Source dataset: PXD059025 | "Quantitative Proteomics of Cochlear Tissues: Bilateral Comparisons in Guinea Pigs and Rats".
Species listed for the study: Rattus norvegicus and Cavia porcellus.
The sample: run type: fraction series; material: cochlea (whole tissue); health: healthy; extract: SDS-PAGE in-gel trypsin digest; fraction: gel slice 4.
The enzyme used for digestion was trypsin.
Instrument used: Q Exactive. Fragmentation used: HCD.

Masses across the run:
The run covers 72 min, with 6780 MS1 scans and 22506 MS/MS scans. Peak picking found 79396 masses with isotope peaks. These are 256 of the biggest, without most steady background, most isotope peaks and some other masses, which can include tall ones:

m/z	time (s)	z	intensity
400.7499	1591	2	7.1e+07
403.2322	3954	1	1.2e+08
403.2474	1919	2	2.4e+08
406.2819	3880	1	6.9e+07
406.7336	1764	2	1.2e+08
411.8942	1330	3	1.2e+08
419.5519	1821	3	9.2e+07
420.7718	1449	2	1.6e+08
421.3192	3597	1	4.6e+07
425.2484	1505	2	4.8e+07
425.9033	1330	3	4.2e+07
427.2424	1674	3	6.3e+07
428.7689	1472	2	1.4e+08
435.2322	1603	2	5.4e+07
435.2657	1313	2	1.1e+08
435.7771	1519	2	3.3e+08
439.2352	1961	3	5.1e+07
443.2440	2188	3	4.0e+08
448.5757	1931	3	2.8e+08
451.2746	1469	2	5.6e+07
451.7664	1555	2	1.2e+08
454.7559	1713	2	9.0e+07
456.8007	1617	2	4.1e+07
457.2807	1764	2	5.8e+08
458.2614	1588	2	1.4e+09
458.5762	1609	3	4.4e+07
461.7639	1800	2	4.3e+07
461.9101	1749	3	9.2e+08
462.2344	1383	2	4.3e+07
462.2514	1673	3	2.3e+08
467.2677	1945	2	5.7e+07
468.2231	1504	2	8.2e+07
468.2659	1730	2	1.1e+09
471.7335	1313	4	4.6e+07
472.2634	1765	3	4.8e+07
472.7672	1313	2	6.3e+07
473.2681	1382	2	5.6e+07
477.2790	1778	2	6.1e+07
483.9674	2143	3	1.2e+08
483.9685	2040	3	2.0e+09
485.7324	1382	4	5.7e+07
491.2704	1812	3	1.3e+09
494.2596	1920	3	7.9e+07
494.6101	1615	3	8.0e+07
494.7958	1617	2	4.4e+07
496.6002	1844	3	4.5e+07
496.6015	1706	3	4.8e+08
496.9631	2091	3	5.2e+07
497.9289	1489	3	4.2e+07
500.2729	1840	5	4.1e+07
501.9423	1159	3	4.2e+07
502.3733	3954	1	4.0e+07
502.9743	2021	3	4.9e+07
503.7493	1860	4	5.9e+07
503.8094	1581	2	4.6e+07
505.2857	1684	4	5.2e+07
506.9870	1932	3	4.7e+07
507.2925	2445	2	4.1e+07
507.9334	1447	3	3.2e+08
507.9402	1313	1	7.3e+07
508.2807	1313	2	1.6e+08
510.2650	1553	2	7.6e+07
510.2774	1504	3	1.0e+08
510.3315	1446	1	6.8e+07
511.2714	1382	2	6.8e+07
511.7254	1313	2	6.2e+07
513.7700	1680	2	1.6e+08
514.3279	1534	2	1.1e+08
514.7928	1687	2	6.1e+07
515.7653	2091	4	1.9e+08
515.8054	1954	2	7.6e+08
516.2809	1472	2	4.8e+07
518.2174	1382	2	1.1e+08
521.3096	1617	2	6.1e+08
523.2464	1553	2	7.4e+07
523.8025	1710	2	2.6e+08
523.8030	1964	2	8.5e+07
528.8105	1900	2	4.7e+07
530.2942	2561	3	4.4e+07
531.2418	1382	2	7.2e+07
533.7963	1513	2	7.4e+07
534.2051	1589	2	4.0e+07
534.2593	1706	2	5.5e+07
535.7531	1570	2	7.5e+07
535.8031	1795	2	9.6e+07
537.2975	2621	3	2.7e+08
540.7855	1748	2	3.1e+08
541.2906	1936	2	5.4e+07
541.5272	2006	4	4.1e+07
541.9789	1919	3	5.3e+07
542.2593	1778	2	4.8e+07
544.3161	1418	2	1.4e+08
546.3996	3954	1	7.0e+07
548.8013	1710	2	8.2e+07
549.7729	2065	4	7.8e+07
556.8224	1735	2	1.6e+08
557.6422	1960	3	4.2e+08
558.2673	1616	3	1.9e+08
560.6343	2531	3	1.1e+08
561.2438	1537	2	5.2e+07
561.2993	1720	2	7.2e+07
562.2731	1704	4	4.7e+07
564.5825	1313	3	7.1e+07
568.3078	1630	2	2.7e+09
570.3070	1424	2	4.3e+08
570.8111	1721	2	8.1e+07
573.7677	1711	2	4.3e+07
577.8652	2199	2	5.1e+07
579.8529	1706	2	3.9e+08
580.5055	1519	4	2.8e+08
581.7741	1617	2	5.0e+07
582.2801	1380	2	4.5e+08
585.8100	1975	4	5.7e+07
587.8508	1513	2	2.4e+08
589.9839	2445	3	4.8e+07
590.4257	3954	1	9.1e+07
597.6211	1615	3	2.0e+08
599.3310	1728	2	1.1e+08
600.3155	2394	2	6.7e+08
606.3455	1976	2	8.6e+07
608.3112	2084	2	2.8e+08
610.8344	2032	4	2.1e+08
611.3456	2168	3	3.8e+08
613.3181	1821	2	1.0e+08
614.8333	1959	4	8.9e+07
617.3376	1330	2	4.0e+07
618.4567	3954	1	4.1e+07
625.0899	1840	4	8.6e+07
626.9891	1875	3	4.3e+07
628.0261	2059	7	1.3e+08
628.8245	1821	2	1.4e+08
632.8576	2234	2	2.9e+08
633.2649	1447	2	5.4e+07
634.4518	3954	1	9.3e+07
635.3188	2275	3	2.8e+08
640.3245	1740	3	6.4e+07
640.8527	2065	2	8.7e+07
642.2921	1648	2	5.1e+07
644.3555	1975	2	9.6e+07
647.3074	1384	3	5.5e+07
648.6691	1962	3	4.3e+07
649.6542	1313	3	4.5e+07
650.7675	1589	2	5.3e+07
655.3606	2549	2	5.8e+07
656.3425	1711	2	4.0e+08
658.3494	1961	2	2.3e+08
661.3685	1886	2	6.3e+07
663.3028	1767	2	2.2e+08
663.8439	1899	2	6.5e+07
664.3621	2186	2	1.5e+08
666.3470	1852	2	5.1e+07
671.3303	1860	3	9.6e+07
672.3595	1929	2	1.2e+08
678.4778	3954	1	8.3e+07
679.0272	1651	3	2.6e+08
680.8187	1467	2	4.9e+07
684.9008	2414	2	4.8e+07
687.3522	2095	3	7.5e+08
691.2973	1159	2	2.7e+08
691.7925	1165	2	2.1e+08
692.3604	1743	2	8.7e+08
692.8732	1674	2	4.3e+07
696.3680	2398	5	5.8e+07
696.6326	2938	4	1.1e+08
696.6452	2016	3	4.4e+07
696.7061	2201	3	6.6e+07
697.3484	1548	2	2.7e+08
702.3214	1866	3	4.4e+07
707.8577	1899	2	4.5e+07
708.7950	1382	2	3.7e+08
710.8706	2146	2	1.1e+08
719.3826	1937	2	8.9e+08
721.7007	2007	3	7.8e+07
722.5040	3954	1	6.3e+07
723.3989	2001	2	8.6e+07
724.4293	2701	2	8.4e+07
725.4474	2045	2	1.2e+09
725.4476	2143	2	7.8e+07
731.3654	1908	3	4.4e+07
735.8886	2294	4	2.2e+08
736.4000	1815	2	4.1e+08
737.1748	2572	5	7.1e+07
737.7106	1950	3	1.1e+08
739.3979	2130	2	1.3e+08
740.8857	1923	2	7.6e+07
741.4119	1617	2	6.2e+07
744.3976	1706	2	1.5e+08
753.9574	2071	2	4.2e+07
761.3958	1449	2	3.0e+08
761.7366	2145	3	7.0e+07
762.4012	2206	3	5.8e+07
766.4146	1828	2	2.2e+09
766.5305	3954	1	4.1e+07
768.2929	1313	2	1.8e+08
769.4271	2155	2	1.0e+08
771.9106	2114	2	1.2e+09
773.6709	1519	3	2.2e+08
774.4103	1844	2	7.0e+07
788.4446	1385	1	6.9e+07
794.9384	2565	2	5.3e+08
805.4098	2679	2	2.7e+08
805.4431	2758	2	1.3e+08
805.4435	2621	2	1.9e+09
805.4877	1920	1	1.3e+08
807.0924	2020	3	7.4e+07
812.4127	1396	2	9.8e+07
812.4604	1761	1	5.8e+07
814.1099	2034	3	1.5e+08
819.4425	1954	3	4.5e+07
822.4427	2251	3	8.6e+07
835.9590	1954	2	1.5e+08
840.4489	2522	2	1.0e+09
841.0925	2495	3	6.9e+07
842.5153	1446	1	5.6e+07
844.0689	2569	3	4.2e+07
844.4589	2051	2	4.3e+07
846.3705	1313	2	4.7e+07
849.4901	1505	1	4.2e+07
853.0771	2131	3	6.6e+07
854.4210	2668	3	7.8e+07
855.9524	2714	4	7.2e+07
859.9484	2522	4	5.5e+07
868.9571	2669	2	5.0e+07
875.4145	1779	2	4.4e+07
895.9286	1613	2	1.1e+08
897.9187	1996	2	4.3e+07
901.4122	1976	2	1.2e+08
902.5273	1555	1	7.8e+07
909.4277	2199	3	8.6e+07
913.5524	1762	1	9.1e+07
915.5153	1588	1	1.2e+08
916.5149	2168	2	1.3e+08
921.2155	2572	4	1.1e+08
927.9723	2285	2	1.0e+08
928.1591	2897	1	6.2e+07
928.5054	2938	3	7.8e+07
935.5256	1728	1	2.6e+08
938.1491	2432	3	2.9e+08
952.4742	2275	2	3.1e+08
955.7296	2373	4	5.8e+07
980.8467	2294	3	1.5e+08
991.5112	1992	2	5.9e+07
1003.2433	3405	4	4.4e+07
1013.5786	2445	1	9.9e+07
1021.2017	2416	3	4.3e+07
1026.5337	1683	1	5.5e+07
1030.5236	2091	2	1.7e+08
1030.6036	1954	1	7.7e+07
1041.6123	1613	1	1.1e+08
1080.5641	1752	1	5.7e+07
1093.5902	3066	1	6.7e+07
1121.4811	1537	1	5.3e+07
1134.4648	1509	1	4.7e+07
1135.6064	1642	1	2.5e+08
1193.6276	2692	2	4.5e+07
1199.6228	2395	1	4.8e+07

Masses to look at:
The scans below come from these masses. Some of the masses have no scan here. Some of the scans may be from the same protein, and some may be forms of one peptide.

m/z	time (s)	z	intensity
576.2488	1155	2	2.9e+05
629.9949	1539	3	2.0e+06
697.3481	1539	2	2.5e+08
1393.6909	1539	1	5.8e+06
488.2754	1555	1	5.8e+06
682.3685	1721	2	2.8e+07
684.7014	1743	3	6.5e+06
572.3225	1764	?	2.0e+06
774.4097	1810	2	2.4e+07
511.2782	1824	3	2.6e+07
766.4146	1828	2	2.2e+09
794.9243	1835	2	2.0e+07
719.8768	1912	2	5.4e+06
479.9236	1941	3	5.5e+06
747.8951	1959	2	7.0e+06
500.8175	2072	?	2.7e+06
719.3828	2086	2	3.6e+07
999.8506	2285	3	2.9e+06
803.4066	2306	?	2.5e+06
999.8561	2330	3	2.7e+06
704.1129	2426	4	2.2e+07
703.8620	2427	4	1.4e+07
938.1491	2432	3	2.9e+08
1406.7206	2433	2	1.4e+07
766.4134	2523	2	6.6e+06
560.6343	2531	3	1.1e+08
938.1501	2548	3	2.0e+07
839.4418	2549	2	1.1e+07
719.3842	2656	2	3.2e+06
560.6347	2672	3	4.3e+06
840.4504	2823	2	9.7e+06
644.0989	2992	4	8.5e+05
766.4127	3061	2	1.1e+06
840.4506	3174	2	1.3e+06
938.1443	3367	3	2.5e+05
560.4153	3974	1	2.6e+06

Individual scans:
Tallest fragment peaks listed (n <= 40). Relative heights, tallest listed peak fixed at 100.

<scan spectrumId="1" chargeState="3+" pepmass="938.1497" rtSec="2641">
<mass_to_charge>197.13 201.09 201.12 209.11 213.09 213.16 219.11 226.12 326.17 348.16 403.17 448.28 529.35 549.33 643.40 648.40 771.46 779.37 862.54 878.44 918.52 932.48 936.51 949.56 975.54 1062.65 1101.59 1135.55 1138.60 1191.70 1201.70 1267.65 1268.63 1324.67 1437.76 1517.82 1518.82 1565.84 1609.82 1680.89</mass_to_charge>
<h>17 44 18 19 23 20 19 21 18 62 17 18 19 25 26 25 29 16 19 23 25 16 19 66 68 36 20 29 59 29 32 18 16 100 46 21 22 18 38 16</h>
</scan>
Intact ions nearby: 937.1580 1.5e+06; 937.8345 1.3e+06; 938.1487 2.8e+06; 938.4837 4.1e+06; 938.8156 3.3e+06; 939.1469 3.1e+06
Hits:
  LVQQNC[Carbamidomethyl]ELFDKLGEYGFQNALAVR (99%)
Source protein: Albumin (ALB, Q6WDN9)
What each peak is:
y12 1324.67
y9 975.54
y10 1138.60
y13 1437.76
y7 771.46
y6 643.40
y8 918.52
b2 213.16
y5 529.35
y14 1565.84
y11 1267.65
C[Carbamidomethyl]EL internal 403.17
y15 1680.89
p-NH3(3+) 932.48

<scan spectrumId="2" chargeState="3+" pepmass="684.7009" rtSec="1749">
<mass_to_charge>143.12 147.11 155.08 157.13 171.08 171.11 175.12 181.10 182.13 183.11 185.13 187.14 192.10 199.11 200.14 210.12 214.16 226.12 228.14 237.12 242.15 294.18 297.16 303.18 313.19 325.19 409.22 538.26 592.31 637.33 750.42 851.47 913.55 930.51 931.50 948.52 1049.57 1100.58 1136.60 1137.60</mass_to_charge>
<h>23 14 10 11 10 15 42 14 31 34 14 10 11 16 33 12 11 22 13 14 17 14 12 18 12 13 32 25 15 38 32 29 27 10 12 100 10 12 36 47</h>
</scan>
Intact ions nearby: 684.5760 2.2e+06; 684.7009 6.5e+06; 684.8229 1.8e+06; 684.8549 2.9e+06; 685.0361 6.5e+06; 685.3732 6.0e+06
Hits:
  YTQKAPQVSTPTLVEYAR (99%)
Source protein: Albumin (ALB, Q6WDN9)
What each peak is:
y8 948.52
y10+i 1137.60
y1 175.12
y5 637.33
y10 1136.60
KA internal 200.14
y3 409.22
y6 750.42
y7 851.47
y4 538.26
PQ internal 226.12
TP internal 199.11
TP-CO internal 171.11
b5 592.31
TP-H2O internal 181.10
a2 237.12
QV internal 228.14
PQV internal 325.19
APQ internal 297.16
y9 1049.57
y8-H2O 930.51

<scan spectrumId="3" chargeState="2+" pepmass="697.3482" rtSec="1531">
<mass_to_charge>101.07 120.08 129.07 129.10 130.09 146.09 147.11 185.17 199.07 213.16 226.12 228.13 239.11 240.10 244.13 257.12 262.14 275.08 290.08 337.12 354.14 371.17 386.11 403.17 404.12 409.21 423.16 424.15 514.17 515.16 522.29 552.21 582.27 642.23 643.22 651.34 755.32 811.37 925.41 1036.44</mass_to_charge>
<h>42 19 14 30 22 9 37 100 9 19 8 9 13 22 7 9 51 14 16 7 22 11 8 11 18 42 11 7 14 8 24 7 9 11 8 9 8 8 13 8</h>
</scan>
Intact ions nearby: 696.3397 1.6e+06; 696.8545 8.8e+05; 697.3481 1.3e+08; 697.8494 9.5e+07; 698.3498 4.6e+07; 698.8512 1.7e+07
Hits:
  LVQQNC[Carbamidomethyl]ELFDK (99%)
Source protein: Albumin (ALB, Q6WDN9)
What each peak is:
a2 185.17
y2 262.14
immonium Q 101.07
y3 409.21
y1 147.11
y1-H2O 129.10
y4 522.29
y1-NH3 130.09
immonium F 120.08
b2 213.16
NC[Carbamidomethyl]E internal 404.12
C[Carbamidomethyl]E internal 290.08
NC[Carbamidomethyl] internal 275.08
y7 925.41
C[Carbamidomethyl]EL internal 403.17
QQN internal 371.17
QQ internal 257.12
y9-H2O(2+) 582.27
y5 651.34
VQ internal 228.13
y6 811.37
NC[Carbamidomethyl]E-H2O internal 386.11
y8-NH3 1036.44
y2-H2O 244.13

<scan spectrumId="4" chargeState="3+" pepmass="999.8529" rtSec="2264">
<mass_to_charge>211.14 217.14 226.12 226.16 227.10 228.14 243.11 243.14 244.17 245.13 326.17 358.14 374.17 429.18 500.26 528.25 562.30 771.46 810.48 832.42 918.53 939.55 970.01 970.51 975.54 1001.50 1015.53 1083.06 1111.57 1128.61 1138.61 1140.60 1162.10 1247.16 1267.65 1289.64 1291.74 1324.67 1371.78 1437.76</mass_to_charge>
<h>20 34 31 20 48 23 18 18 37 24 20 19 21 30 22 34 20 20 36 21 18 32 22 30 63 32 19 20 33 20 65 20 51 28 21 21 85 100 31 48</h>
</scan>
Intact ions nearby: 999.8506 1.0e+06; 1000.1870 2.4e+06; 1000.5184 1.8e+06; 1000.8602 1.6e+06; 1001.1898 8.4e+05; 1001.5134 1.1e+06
Hits:
  [Carbamidomethyl]-KLVQQNC[Carbamidomethyl]ELFDKLGEYGFQNALAVR (25%)
  KLVQQNC[Carbamidomethyl]E[Carbamidomethyl]LFDKLGEYGFQNALAVR (5%)
  another sequence or form (70%)
Source protein: Albumin (ALB, Q6WDN9), if the peptide is right
What each peak is for the first candidate:
y12 1324.67
y10 1138.61
y9 975.54
y13 1437.76
y11 1267.65
y15-NH3(2+) 832.42
y7 771.46
y8 918.53

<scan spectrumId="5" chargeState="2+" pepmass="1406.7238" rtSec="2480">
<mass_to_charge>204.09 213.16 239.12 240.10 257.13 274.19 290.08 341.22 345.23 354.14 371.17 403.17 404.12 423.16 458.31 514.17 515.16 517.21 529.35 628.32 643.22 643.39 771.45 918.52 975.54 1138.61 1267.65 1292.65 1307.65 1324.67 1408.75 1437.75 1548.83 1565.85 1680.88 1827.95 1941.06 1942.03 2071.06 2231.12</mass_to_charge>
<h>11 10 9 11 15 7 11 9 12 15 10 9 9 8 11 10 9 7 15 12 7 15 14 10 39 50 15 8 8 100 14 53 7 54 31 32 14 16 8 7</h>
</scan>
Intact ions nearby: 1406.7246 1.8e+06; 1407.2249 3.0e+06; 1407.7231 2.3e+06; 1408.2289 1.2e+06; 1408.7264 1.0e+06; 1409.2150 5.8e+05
The same neutral mass as scan 1, at another charge, but 3 min earlier. The peaks in common include scan 1's y8, y9, y10, y11, y12, y13, y14 and y15.
Hits:
  LVQQNC[Carbamidomethyl]ELFDKLGEYGFQNALAVR (99%)
Source protein: Albumin (ALB, Q6WDN9)
What each peak is:
y12 1324.67
y14 1565.85
y13 1437.75
y10 1138.61
y9 975.54
y16 1827.95
y15 1680.88
y11 1267.65
y5 529.35
QQ internal 257.13
y6 643.39
y7 771.45
y3 345.23
C[Carbamidomethyl]E internal 290.08
y4 458.31
b2 213.16
QQN internal 371.17
y8 918.52
NC[Carbamidomethyl]E internal 404.12
C[Carbamidomethyl]EL internal 403.17
b3 341.22
y12-NH3 1307.65
NC[Carbamidomethyl]EL internal 517.21
y2 274.19
y14-NH3 1548.83

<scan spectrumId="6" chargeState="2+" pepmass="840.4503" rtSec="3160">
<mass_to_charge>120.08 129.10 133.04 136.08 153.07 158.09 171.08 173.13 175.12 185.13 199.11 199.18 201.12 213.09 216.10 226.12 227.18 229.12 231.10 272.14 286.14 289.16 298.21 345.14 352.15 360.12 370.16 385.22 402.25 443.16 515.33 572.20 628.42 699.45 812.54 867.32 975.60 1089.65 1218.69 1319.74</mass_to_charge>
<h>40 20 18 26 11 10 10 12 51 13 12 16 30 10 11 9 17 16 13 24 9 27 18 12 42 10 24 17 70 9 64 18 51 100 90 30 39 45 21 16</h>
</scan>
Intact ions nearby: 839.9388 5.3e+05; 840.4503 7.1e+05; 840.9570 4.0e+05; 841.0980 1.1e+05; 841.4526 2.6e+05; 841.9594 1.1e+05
Hits:
  LSC[Carbamidomethyl]TENYLALILNR (99%)
Source protein: Albumin (ALB, Q6WDN9)
What each peak is:
y6 699.45
y7 812.54
y3 402.25
y4 515.33
y5 628.42
y1 175.12
y9 1089.65
y8 975.60
b2 201.12
y2 289.16
immonium Y 136.08
y2-NH3 272.14
y10 1218.69
LAL internal 298.21
immonium C(cam) 133.04
LI internal 227.18
y3-NH3 385.22
LI-CO internal 199.18
y11 1319.74
LA internal 185.13
TE internal 231.10
a2 173.13
TEN internal 345.14
y1-NH3 158.09
TE-H2O internal 213.09

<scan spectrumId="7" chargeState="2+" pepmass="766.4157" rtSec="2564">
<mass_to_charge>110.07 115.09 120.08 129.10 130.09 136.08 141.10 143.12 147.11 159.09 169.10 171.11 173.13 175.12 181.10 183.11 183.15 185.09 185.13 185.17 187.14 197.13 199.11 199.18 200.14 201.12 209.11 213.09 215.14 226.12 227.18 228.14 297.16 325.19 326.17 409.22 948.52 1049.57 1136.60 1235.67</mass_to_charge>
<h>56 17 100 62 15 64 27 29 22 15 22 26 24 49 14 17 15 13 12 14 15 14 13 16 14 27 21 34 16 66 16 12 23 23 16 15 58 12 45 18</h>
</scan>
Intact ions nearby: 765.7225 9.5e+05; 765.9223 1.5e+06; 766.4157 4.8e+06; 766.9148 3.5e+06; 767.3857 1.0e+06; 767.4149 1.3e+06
Relative to scan 2, the neutral mass is about 520.26 Da lighter. Recurring here: scan 2's y1, y3, y8, y9 and y10.
Hits:
  APQVSTPTLVEYAR (99%)
Source protein: Albumin (ALB, Q6WDN9)
What each peak is:
immonium Y 136.08
y8 948.52
y1 175.12
y10 1136.60
a2 141.10
PQV internal 325.19
b3 297.16
b2 169.10
y11 1235.67
y3 409.22
y9 1049.57

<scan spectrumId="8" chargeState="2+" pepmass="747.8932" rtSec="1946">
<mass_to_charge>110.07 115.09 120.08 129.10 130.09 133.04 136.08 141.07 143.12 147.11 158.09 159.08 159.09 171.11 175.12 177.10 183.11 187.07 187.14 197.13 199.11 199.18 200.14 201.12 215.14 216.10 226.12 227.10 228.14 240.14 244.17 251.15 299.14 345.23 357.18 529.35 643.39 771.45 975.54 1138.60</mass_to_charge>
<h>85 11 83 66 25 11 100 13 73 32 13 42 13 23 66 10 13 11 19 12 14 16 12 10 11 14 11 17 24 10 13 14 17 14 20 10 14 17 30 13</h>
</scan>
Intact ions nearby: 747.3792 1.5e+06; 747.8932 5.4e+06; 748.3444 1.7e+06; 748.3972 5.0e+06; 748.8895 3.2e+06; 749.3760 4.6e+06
Against scan 1, this peptide measures about 1317.66 Da lighter. Recurring here: scan 1's y5, y6, y7, y9 and y10.
Hits:
  [Carbamidomethyl]-LGEYGFQNALAVR (80%)
  LGE[Carbamidomethyl]YGFQNALAVR (5%)
  another sequence or form (15%)
Source protein: Albumin (ALB, Q6WDN9)
What each peak is for the first candidate:
immonium Y 136.08
immonium F 120.08
a1 143.12
y1 175.12
GE-CO internal 159.08
y9 975.54
b2 228.14
b1 171.11
b3 357.18
y7 771.45
y6 643.39
y3 345.23
y10 1138.60
y1-NH3 158.09
a2 200.14
GE internal 187.07
y5 529.35

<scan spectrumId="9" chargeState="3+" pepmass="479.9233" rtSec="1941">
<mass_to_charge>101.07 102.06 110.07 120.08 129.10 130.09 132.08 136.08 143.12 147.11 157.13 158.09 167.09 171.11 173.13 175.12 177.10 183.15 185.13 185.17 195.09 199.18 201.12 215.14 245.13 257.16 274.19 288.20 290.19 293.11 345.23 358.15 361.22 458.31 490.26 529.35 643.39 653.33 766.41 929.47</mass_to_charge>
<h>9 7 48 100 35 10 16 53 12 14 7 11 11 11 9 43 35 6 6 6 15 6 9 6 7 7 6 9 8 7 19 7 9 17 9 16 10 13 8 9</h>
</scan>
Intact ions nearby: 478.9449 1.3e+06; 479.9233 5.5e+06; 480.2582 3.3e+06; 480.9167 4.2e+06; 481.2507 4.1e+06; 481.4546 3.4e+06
Against scan 5, the neutral mass is about 1374.68 Da lighter. Shared peaks include scan 5's y2, y3, y4, y5 and y6.
Hits:
  LGEYGFQNALAVR (99%)
Source protein: Albumin (ALB, Q6WDN9)
What each peak is:
immonium F 120.08
immonium Y 136.08
y1 175.12
y3 345.23
y4 458.31
y5 529.35
a2 143.12
y1-NH3 158.09
b2 171.11
y6 643.39
immonium Q 101.07
immonium E 102.06
AL-CO internal 157.13
y2-NH3 257.16
EY internal 293.11
y2 274.19
AL internal 185.13

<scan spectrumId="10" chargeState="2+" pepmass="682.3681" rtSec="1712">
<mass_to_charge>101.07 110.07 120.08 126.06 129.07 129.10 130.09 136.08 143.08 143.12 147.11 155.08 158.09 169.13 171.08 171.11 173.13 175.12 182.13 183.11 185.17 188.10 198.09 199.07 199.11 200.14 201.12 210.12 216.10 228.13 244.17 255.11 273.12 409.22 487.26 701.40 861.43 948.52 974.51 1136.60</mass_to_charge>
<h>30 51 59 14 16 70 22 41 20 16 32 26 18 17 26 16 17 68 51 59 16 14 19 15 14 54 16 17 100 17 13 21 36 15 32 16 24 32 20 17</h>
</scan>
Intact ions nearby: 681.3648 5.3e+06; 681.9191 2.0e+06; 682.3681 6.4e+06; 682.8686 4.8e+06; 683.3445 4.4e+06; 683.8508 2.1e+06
Against scan 7, this peptide measures about 168.10 Da lighter. Shared peaks include that scan's y1, y3, y8 and y10.
Hits:
  QVSTPTLVEYAR (60%)
  another sequence or form (40%)
Source protein: Albumin (ALB, Q6WDN9), if the peptide is right
What each peak is:
y1 175.12
a2 200.14
immonium Y 136.08
y8 948.52
a1 101.07
y1-NH3 158.09
b2 228.13
b2-H2O 210.12
y10 1136.60
y3 409.22

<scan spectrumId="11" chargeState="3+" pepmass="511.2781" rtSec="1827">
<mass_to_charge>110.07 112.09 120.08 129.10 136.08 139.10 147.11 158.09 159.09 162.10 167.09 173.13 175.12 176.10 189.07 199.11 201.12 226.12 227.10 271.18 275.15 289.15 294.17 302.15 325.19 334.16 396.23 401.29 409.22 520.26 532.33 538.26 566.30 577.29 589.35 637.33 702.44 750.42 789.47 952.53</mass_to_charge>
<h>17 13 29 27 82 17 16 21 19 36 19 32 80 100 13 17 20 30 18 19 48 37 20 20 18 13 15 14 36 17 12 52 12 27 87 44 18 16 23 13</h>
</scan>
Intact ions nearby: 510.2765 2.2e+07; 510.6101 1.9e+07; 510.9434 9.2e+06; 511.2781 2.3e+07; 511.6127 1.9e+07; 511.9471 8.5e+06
Relative to scan 2, this peptide measures about 520.27 Da lighter. Recurring here: that scan's y1, y3, y4, y5 and y6.
Hits:
  APQVSTPTLVEYAR (90%)
Source protein: Albumin (ALB, Q6WDN9)
What each peak is:
immonium Y 136.08
y1 175.12
y4 538.26
y5 637.33
y3 409.22
y1-NH3 158.09
PQV internal 325.19
y6 750.42
b4 396.23
immonium R-NH3 112.09
b6-H2O 566.30

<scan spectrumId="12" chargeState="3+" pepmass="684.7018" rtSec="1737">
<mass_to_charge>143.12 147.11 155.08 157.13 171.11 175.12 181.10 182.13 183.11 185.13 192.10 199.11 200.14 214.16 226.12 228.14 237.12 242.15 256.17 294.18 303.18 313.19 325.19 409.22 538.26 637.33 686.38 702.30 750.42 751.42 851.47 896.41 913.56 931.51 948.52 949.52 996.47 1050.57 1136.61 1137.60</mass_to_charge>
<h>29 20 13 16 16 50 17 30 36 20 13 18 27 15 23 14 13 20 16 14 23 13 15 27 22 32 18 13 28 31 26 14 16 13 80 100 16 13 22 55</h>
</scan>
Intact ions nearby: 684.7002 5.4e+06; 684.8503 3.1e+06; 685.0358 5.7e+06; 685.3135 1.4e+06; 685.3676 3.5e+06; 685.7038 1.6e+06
Same precursor as scan 2 and at about the same time. Recurring here: that scan's y1, y3, y4, y5, y6, y7, y8 and y10.
Hits:
  YTQKAPQVSTPTLVEYAR (90%)
Source protein: Albumin (ALB, Q6WDN9)
What each peak is:
y8 948.52
y1 175.12
y5 637.33
y6 750.42
y3 409.22
y7 851.47
y10 1136.61
y4 538.26
PQV internal 325.19
a2 237.12

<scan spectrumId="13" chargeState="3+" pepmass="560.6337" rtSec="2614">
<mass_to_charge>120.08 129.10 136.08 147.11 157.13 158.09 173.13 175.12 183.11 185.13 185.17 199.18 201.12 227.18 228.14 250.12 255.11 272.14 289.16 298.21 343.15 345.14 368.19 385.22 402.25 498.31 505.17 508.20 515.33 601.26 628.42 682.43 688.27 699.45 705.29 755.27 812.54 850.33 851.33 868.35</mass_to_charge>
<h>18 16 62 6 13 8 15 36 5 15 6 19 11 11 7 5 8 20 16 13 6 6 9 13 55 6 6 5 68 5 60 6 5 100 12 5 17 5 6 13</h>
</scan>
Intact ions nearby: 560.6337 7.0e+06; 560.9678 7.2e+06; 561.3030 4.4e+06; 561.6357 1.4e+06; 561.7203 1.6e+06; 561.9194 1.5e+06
The same neutral mass as scan 6, at another charge, but 9 min earlier. The peaks in common include scan 6's b2, y1, y2, y3, y4, y5, y6 and y7.
Hits:
  LSC[Carbamidomethyl]TENYLALILNR (99%)
Source protein: Albumin (ALB, Q6WDN9)
What each peak is:
y6 699.45
y4 515.33
immonium Y 136.08
y5 628.42
y3 402.25
y1 175.12
y2-NH3 272.14
LI-CO internal 199.18
y7 812.54
y2 289.16
a2 173.13
LA internal 185.13
b7 868.35
LAL internal 298.21
LA-CO internal 157.13
y3-NH3 385.22
b6 705.29
b2 201.12
LI internal 227.18
y1-NH3 158.09
LN internal 228.14
b3-H2O 343.15
y6-NH3 682.43
TEN internal 345.14
b7-NH3 851.33
y4-NH3 498.31
C[Carbamidomethyl]TEN internal 505.17
b6-NH3 688.27
TENY internal 508.20
b2-H2O 183.11

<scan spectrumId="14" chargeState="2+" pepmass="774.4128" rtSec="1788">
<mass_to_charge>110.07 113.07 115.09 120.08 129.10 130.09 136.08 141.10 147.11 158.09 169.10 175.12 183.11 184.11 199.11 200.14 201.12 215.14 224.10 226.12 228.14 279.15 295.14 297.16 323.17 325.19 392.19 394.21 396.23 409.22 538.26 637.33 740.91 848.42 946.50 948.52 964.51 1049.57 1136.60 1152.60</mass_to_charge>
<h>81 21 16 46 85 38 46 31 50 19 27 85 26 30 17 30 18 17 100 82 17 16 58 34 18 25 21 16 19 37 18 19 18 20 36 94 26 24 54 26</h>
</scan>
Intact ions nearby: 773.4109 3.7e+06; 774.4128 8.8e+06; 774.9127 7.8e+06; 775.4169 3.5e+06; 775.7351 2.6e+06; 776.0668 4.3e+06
Hits: unidentified

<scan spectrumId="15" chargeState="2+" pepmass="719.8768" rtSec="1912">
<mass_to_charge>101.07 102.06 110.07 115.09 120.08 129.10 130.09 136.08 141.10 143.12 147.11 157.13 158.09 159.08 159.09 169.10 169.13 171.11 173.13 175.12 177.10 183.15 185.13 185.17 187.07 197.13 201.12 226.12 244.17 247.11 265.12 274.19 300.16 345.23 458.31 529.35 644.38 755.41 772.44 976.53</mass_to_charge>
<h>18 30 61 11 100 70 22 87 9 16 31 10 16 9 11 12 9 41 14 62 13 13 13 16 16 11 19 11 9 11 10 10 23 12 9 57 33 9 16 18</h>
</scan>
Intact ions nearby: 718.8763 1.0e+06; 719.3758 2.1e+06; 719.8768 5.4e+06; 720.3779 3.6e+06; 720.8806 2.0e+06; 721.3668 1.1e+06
Relative to scan 9, the neutral mass is about 0.99 Da heavier. The peaks in common include that scan's b2, y1, y2, y3, y4 and y5. Moved by the same mass: that scan's y6 to 644.38.
Hits:
  LGEYGFQN[Deamidated]ALAVR (99%)
Source protein: Albumin (ALB, Q6WDN9)
What each peak is:
immonium F 120.08
immonium Y 136.08
y1 175.12
y5 529.35
b2 171.11
y6 644.38
immonium E 102.06
b3 300.16
immonium Q 101.07
y9 976.53
y1-NH3 158.09
y7 772.44
a2 143.12
GE internal 187.07
AL internal 185.13
y3 345.23
y2 274.19
AL-CO internal 157.13
y7-NH3 755.41
GE-CO internal 159.08
y4 458.31

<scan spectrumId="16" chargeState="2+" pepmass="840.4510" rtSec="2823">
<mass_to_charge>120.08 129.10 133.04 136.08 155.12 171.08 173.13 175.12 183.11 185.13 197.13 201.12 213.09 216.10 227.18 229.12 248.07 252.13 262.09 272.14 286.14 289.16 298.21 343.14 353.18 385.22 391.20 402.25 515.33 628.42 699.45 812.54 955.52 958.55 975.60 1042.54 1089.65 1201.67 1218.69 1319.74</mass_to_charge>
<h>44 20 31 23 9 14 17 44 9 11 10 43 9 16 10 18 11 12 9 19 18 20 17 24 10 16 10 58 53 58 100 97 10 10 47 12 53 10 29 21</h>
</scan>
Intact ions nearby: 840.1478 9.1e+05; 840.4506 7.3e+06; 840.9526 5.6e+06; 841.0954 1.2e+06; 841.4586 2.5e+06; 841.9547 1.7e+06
The same precursor as scan 6, but 6 min earlier. Shared peaks include that scan's y4, y5, y6, y7, y8, y9, y10 and y11.
Hits:
  LSC[Carbamidomethyl]TENYLALILNR (99%)
Source protein: Albumin (ALB, Q6WDN9)
What each peak is:
y6 699.45
y7 812.54
y3 402.25
y5 628.42
y4 515.33
y9 1089.65
y8 975.60
y1 175.12
b2 201.12
immonium C(cam) 133.04
y10 1218.69
b3-H2O 343.14
immonium Y 136.08
y11 1319.74
y2 289.16
y2-NH3 272.14
LAL internal 298.21
a2 173.13
y3-NH3 385.22
LA internal 185.13
SC[Carbamidomethyl] internal 248.07
LI internal 227.18
NYL internal 391.20
y10-NH3 1201.67
C[Carbamidomethyl]T internal 262.09
b2-H2O 183.11

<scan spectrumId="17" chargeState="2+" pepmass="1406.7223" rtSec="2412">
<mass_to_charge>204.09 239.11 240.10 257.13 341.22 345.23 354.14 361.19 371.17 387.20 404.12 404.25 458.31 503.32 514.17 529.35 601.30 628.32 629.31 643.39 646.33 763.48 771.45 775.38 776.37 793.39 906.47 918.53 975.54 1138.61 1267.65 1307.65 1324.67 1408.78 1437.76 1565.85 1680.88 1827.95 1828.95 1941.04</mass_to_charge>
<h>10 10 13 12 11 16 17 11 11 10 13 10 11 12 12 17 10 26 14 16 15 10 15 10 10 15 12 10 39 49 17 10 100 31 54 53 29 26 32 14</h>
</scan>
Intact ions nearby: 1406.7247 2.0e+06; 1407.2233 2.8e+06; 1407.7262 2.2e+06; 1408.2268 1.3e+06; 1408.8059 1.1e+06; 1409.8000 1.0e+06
Same neutral mass as scan 1, at another charge, but 4 min earlier. The peaks in common include scan 1's y8, y9, y10, y11, y12, y13, y14 and y15.
Hits:
  LVQQNC[Carbamidomethyl]ELFDKLGEYGFQNALAVR (99%)
Source protein: Albumin (ALB, Q6WDN9)
What each peak is:
y12 1324.67
y13 1437.76
y14 1565.85
y10 1138.61
y9 975.54
y16+i 1828.95
y15 1680.88
y16 1827.95
y5 529.35
y11 1267.65
y6 643.39
y3 345.23
y7 771.45
y17 1941.04
NC[Carbamidomethyl]E internal 404.12
QQ internal 257.13
b3 341.22
y4 458.31
QQN internal 371.17
y8 918.53
y12-NH3 1307.65

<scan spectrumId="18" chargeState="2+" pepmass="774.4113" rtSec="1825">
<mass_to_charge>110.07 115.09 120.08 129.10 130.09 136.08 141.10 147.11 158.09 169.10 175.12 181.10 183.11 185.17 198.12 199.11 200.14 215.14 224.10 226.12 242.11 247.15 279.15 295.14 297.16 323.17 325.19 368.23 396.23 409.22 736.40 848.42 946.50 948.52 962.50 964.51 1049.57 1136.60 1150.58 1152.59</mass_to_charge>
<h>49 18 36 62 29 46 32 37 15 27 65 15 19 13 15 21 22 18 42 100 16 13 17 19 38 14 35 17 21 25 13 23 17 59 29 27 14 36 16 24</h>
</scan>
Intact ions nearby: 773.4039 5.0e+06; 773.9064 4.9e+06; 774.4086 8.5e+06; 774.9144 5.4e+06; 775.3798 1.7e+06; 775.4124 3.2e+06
Hits: no peptide assigned

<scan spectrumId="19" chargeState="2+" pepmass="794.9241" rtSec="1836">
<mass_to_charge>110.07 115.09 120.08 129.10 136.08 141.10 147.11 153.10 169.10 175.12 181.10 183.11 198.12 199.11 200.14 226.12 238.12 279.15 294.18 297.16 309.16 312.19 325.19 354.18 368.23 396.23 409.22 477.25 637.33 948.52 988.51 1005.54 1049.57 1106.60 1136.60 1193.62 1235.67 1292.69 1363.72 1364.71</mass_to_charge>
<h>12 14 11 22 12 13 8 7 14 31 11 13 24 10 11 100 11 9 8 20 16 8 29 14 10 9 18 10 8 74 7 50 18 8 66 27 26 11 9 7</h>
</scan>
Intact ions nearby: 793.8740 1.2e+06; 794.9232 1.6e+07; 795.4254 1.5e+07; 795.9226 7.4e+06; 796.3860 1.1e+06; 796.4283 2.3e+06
Against scan 7, the neutral mass is about 57.02 Da heavier. Shared peaks include scan 7's y1, y3, y8, y9, y10 and y11. Shifted by that mass: scan 7's b2 to 226.12, b3 to 354.18.
Hits:
  [Carbamidomethyl]-APQVSTPTLVEYAR (50%)
  another sequence or form (50%)
Source protein: Albumin (ALB, Q6WDN9), if the peptide is right
What each peak is:
b2 226.12
y8 948.52
y10 1136.60
y1 175.12
PQV internal 325.19
y11 1235.67
a2 198.12
y3 409.22
y9 1049.57
b3 354.18
immonium Y 136.08
TP-H2O internal 181.10
TP internal 199.11
y12 1363.72
PTL-H2O internal 294.18
y5 637.33
PTL internal 312.19

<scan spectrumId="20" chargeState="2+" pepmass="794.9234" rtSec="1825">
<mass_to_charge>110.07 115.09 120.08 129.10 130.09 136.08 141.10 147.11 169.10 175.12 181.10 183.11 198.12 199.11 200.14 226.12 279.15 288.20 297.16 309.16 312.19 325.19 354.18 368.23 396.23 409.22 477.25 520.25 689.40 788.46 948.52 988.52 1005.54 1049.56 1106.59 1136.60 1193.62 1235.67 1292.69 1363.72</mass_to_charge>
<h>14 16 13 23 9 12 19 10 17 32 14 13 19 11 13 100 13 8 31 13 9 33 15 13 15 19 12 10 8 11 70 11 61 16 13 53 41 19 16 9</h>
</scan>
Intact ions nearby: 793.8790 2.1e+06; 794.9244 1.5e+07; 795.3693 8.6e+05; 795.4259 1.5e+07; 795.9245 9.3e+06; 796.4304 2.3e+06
Hits: no confident match

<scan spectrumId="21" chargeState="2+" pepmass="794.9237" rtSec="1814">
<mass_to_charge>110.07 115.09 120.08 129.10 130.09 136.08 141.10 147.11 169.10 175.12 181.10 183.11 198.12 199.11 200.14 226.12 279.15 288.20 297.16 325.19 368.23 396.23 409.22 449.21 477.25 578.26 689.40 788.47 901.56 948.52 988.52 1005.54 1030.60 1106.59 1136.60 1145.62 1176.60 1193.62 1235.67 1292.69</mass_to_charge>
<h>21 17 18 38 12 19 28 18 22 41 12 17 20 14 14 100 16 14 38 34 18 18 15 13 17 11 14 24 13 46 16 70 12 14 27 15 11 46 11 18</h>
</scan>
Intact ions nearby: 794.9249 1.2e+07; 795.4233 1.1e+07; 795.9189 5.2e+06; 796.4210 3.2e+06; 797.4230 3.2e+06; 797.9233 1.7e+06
Against scan 7, this peptide measures about 57.02 Da heavier. Recurring here: scan 7's b2, b3, y1 and y3. Moved by the same mass: that scan's y8 to 1005.54, y9 to 1106.59, y10 to 1193.62, y11 to 1292.69.
Hits:
  APQVSTPTLVE[Carbamidomethyl]YAR (75%)
  another sequence or form (25%)
Source protein: Albumin (ALB, Q6WDN9), if the peptide is right
What each peak is:
PQ internal 226.12
y8 1005.54
y10 1193.62
y1 175.12
b3 297.16
PQV internal 325.19
a2 141.10
b2 169.10
PQ-CO internal 198.12
immonium Y 136.08
b4 396.23
a4 368.23
y11 1292.69
b3-H2O 279.15
y8-NH3 988.52
y3 409.22
TP internal 199.11
y9 1106.59
TP-H2O internal 181.10
y4-NH3 578.26
y10-NH3 1176.60

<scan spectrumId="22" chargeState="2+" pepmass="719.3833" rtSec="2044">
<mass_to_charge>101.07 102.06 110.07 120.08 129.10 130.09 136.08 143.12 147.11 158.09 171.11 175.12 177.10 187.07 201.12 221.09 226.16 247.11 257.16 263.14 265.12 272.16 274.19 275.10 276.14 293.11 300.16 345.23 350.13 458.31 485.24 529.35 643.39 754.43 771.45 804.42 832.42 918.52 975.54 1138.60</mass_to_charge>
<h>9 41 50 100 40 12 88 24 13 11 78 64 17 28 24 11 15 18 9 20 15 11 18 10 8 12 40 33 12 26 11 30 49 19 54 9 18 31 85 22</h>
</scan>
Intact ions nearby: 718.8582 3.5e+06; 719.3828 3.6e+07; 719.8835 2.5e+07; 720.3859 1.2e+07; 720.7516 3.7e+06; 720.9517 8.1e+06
Same neutral mass as scan 9, at another charge, but 2 min later. The peaks in common include scan 9's b2, y1, y2, y3, y4, y5 and y6.
Hits:
  LGEYGFQNALAVR (99%)
Source protein: Albumin (ALB, Q6WDN9)
What each peak is:
immonium F 120.08
immonium Y 136.08
y9 975.54
b2 171.11
y1 175.12
y7 771.45
y6 643.39
immonium E 102.06
b3 300.16
y3 345.23
y8 918.52
y5 529.35
GE internal 187.07
y4 458.31
a2 143.12
y10 1138.60
y7-NH3 754.43
y2 274.19
EY-CO internal 265.12
GEY internal 350.13
EY internal 293.11
a3 272.16
YG internal 221.09
y1-NH3 158.09
EY-H2O internal 275.10
immonium Q 101.07
y2-NH3 257.16
FQ internal 276.14

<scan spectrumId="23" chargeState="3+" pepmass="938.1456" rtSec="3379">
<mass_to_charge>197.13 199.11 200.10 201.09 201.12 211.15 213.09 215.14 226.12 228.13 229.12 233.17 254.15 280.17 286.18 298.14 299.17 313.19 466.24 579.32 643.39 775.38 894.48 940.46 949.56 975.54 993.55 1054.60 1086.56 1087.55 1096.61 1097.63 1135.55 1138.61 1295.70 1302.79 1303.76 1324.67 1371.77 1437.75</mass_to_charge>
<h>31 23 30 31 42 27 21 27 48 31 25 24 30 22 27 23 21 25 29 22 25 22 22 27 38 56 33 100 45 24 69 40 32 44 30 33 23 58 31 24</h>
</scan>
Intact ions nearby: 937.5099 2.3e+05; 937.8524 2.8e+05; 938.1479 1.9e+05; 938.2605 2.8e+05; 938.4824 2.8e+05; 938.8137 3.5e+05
The same precursor as scan 1, but 12 min later. Shared peaks include scan 1's y6, y9, y10, y12 and y13.
Hits:
  LVQQNC[Carbamidomethyl]ELFDKLGEYGFQNALAVR (60%)
  another sequence or form (40%)
Source protein: Albumin (ALB, Q6WDN9), if the peptide is right
What each peak is:
y12 1324.67
y9 975.54
y10 1138.61
y6 643.39
y13 1437.75

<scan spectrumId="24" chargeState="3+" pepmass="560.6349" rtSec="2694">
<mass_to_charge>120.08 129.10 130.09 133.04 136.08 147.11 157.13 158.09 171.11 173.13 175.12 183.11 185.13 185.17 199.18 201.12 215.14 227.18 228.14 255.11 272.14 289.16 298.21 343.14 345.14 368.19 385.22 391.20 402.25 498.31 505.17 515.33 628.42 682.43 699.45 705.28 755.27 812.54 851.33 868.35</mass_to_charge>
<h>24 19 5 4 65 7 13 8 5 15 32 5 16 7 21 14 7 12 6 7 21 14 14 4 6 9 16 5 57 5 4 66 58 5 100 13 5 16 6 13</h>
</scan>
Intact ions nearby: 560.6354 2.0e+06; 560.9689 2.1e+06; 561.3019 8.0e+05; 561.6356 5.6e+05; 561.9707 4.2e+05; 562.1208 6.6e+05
The same neutral mass as scan 6, in a different charge state, but 8 min earlier. Shared peaks include that scan's b2, y1, y2, y3, y4, y5, y6 and y7.
Hits:
  LSC[Carbamidomethyl]TENYLALILNR (99%)
Source protein: Albumin (ALB, Q6WDN9)
What each peak is:
y6 699.45
y4 515.33
immonium Y 136.08
y5 628.42
y3 402.25
y1 175.12
LI-CO internal 199.18
y2-NH3 272.14
y7 812.54
LA internal 185.13
y3-NH3 385.22
a2 173.13
y2 289.16
LAL internal 298.21
b2 201.12
LA-CO internal 157.13
b6 705.28
b7 868.35
LI internal 227.18
y1-NH3 158.09
LN internal 228.14
TEN internal 345.14
b7-NH3 851.33
y4-NH3 498.31
y6-NH3 682.43
b2-H2O 183.11
NYL internal 391.20
b3-H2O 343.14
immonium C(cam) 133.04
C[Carbamidomethyl]TEN internal 505.17

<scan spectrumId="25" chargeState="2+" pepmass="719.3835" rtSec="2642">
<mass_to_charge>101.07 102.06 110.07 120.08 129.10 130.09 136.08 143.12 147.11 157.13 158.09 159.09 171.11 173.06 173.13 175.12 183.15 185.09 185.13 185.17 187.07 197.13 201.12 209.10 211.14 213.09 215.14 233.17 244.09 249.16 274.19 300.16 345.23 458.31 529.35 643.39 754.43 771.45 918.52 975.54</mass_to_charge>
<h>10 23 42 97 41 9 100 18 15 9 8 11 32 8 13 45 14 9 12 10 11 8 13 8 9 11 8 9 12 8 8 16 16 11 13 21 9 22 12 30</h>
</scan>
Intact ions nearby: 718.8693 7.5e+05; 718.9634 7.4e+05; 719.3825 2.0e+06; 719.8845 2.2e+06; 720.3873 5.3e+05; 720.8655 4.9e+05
Same precursor as scan 22, but 10 min later. Recurring here: scan 22's y2, y3, y4, y5, y6, y7, y8 and y9.
Hits:
  LGEYGFQNALAVR (99%)
Source protein: Albumin (ALB, Q6WDN9)
What each peak is:
immonium Y 136.08
immonium F 120.08
y1 175.12
b2 171.11
y9 975.54
immonium E 102.06
y7 771.45
y6 643.39
a2 143.12
b3 300.16
y3 345.23
y5 529.35
AL internal 185.13
y8 918.52
y4 458.31
GE internal 187.07
immonium Q 101.07
AL-CO internal 157.13
y7-NH3 754.43
y1-NH3 158.09
y2 274.19

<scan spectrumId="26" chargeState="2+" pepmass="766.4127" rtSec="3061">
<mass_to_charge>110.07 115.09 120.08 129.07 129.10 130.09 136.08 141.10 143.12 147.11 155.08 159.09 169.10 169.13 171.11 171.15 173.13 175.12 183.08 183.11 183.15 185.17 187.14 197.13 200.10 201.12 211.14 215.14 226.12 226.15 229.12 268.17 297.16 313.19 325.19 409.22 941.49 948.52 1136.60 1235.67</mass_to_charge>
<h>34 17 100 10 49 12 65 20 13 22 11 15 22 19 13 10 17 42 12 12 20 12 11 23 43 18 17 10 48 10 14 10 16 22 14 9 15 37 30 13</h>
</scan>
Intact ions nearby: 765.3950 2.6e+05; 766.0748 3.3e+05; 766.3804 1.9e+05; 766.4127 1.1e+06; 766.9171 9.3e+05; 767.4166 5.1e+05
The same precursor as scan 7, but 8 min later. Shared peaks include that scan's b2, b3, y1, y3, y8, y10 and y11.
Hits:
  APQVSTPTLVEYAR (90%)
Source protein: Albumin (ALB, Q6WDN9)
What each peak is:
immonium Y 136.08
y1 175.12
y8 948.52
y10 1136.60
b2 169.10
a2 141.10
b3 297.16
PQV internal 325.19
y11 1235.67
y3 409.22

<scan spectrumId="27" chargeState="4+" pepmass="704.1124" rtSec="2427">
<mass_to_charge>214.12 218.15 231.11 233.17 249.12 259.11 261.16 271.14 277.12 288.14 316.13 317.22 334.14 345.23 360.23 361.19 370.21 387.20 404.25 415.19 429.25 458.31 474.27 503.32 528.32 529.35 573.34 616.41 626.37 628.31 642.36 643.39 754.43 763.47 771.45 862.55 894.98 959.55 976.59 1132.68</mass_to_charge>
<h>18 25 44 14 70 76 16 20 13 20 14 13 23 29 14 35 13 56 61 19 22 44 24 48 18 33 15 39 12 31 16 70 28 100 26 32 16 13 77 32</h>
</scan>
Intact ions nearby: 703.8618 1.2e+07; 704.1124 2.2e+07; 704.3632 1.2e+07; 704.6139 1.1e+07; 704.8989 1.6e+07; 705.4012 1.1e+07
Hits:
  LVQQNC[Carbamidomethyl]ELFDKLGEYGFQNALAVR with an M+1 precursor (50%)
  LVQQN[Deamidated]C[Carbamidomethyl]ELFDKLGEYGFQNALAVR (5%)
  another sequence or form (45%)
Source protein: Albumin (ALB, Q6WDN9), if the peptide is right
What each peak is for the first candidate:
y6 643.39
y4 458.31
y5 529.35
y3 345.23
y7-NH3 754.43
y7 771.45
y6-NH3 626.37

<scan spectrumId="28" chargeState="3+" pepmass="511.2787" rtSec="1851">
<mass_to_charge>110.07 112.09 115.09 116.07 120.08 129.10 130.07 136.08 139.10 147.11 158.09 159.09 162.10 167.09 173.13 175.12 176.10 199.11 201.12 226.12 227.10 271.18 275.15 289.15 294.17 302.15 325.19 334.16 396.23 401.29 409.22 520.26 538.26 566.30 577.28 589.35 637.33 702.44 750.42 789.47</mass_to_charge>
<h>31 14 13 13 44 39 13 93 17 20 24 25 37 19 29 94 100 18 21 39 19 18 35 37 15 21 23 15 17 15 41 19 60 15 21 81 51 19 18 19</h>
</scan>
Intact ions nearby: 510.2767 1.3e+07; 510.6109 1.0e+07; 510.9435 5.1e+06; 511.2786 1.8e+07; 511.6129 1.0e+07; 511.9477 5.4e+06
The same precursor as scan 11 and at about the same time. Recurring here: scan 11's b4, y1, y3, y4, y5 and y6.
Hits:
  APQVSTPTLVEYAR (90%)
Source protein: Albumin (ALB, Q6WDN9)
What each peak is:
y1 175.12
immonium Y 136.08
y4 538.26
y5 637.33
y3 409.22
y1-NH3 158.09
PQV internal 325.19
y4-H2O 520.26
y6 750.42
b4 396.23
b6-H2O 566.30
immonium R-NH3 112.09

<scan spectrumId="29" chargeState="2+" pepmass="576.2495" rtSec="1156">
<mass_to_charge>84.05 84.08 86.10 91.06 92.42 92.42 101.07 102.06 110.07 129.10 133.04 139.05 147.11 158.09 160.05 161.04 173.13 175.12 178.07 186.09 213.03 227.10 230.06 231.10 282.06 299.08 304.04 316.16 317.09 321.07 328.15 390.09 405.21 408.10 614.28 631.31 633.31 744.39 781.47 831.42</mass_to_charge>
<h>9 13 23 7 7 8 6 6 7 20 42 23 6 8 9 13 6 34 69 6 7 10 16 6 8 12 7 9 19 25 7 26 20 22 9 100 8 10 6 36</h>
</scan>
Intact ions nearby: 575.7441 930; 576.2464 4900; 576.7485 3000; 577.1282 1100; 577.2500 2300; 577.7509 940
Hits:
  C[Carbamidomethyl]C[Carbamidomethyl]SLPETER (99%)
Source protein: Albumin (ALB, Q6WDN9)
What each peak is:
y5 631.31
a1 133.04
y7 831.42
y1 175.12
b3-H2O 390.09
b2 321.07
immonium L/I 86.10
b3 408.10
y3 405.21
y6 744.39
PE internal 227.10
y5(2+) 316.16
immonium E-H2O 84.05
y5-NH3 614.28
y1-NH3 158.09
PET internal 328.15
ET internal 231.10
immonium E 102.06

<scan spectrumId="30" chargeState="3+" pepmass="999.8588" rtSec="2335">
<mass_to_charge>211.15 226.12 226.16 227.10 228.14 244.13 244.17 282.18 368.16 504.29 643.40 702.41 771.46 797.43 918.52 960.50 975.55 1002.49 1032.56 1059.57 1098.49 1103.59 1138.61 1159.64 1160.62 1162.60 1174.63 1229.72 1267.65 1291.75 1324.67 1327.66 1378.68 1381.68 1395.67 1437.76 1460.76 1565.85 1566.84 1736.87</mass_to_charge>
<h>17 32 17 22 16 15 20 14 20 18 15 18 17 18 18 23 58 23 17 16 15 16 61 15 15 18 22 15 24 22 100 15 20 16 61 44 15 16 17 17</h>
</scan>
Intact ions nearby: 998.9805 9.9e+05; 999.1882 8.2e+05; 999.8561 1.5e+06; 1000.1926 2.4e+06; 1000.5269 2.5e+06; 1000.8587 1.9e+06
Hits:
  [Carbamidomethyl]-KLVQQNC[Carbamidomethyl]ELFDKLGEYGFQNALAVR (30%)
  another sequence or form (70%)
Source protein: Albumin (ALB, Q6WDN9), if the peptide is right
What each peak is:
y12 1324.67
y10 1138.61
y9 975.55
y13 1437.76
y11 1267.65
YGF internal 368.16
LFDK internal 504.29
y8 918.52
y7 771.46
y14 1565.85
y6 643.40
b2-NH3 282.18

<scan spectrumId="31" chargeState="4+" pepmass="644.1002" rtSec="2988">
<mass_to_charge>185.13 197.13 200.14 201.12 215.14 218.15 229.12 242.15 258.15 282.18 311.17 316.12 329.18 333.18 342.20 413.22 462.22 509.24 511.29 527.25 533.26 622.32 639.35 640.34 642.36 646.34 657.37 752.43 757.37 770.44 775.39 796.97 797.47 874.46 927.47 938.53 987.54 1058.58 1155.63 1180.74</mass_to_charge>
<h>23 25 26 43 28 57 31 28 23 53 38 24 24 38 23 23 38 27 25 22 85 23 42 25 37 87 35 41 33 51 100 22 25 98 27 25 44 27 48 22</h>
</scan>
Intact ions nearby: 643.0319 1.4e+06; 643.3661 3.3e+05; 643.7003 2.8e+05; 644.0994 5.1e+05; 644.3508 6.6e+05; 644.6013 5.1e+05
Hits:
  LSC[Carbamidomethyl]TENYLALILNRLC[Carbamidomethyl]ILHEK (60%)
  another sequence or form (40%)
Source protein: Albumin (ALB, Q6WDN9), if the peptide is right
What each peak is:
b2 201.12
y10-H2O(2+) 639.35
y12-H2O(2+) 752.43
y13(2+)+i 797.47
y2-H2O 258.15
y3 413.22
y13(2+) 796.97

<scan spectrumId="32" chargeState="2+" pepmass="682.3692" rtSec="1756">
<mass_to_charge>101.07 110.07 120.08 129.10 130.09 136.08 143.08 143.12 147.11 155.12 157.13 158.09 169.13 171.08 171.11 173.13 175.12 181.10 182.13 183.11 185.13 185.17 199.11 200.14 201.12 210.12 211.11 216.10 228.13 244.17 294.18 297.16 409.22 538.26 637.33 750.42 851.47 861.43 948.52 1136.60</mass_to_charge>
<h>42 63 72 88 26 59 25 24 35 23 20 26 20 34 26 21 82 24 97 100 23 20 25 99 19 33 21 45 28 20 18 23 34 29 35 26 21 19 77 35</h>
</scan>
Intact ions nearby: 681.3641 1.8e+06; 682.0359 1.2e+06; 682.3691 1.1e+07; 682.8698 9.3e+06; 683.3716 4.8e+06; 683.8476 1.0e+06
Relative to scan 26, the neutral mass is about 168.09 Da lighter. The peaks in common include scan 26's y1, y3, y8 and y10.
Hits:
  QVSTPTLVEYAR (99%)
Source protein: Albumin (ALB, Q6WDN9)
What each peak is:
a2 200.14
y1 175.12
y8 948.52
immonium Y 136.08
a1 101.07
y10 1136.60
y5 637.33
y3 409.22
b2-H2O 210.12
y4 538.26
b2 228.13
TP-CO internal 171.11
y1-NH3 158.09
y6 750.42
TP internal 199.11
TP-H2O internal 181.10
b3-H2O 297.16
y7 851.47
b2-NH3 211.11

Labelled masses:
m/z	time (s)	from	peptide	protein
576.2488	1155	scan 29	C[Carbamidomethyl]C[Carbamidomethyl]SLPETER	ALB
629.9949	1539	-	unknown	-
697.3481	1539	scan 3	LVQQNC[Carbamidomethyl]ELFDK	ALB
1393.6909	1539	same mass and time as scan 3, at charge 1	LVQQNC[Carbamidomethyl]ELFDK	ALB
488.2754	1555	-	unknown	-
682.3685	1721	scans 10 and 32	QVSTPTLVEYAR	ALB
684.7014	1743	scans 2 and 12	YTQKAPQVSTPTLVEYAR	ALB
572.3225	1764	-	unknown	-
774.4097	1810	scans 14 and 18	unknown	-
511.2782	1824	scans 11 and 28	APQVSTPTLVEYAR	ALB
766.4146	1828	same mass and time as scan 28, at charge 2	APQVSTPTLVEYAR	ALB
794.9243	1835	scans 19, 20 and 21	APQVSTPTLVE[Carbamidomethyl]YAR (uncertain)	ALB, if the peptide is right
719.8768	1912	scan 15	LGEYGFQN[Deamidated]ALAVR	ALB
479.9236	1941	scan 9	LGEYGFQNALAVR	ALB
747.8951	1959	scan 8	[Carbamidomethyl]-LGEYGFQNALAVR (site uncertain)	ALB
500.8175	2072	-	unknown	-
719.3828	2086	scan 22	LGEYGFQNALAVR	ALB
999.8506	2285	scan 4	[Carbamidomethyl]-KLVQQNC[Carbamidomethyl]ELFDKLGEYGFQNALAVR (only a guess)	ALB, if the peptide is right
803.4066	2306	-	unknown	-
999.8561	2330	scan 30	[Carbamidomethyl]-KLVQQNC[Carbamidomethyl]ELFDKLGEYGFQNALAVR (only a guess)	ALB, if the peptide is right
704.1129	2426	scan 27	LVQQNC[Carbamidomethyl]ELFDKLGEYGFQNALAVR with an M+1 precursor (only a guess)	ALB, if the peptide is right
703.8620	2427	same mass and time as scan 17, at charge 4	LVQQNC[Carbamidomethyl]ELFDKLGEYGFQNALAVR	ALB
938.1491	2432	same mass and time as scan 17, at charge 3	LVQQNC[Carbamidomethyl]ELFDKLGEYGFQNALAVR	ALB
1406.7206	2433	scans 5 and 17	LVQQNC[Carbamidomethyl]ELFDKLGEYGFQNALAVR	ALB
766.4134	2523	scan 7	APQVSTPTLVEYAR	ALB
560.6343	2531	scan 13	LSC[Carbamidomethyl]TENYLALILNR	ALB
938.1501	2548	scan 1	LVQQNC[Carbamidomethyl]ELFDKLGEYGFQNALAVR	ALB
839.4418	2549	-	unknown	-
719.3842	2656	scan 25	LGEYGFQNALAVR	ALB
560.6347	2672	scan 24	LSC[Carbamidomethyl]TENYLALILNR	ALB
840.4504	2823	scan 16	LSC[Carbamidomethyl]TENYLALILNR	ALB
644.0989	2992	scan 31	LSC[Carbamidomethyl]TENYLALILNRLC[Carbamidomethyl]ILHEK (uncertain)	ALB, if the peptide is right
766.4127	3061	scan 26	APQVSTPTLVEYAR	ALB
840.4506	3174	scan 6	LSC[Carbamidomethyl]TENYLALILNR	ALB
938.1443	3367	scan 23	LVQQNC[Carbamidomethyl]ELFDKLGEYGFQNALAVR (uncertain)	ALB, if the peptide is right
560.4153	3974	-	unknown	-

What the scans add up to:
- Scans 1, 2, 3, 5, 6, 7, 8, 9, 11, 12, 13, 15, 16, 17, 22, 24, 25, 26, 28, 29 and 32: 8 peptides of Albumin (ALB, Q6WDN9). These scans cover residues 411-452 and 461-483 of its 608 residues. Scans 4, 10, 19, 21, 23, 27, 30 and 31 may belong here too.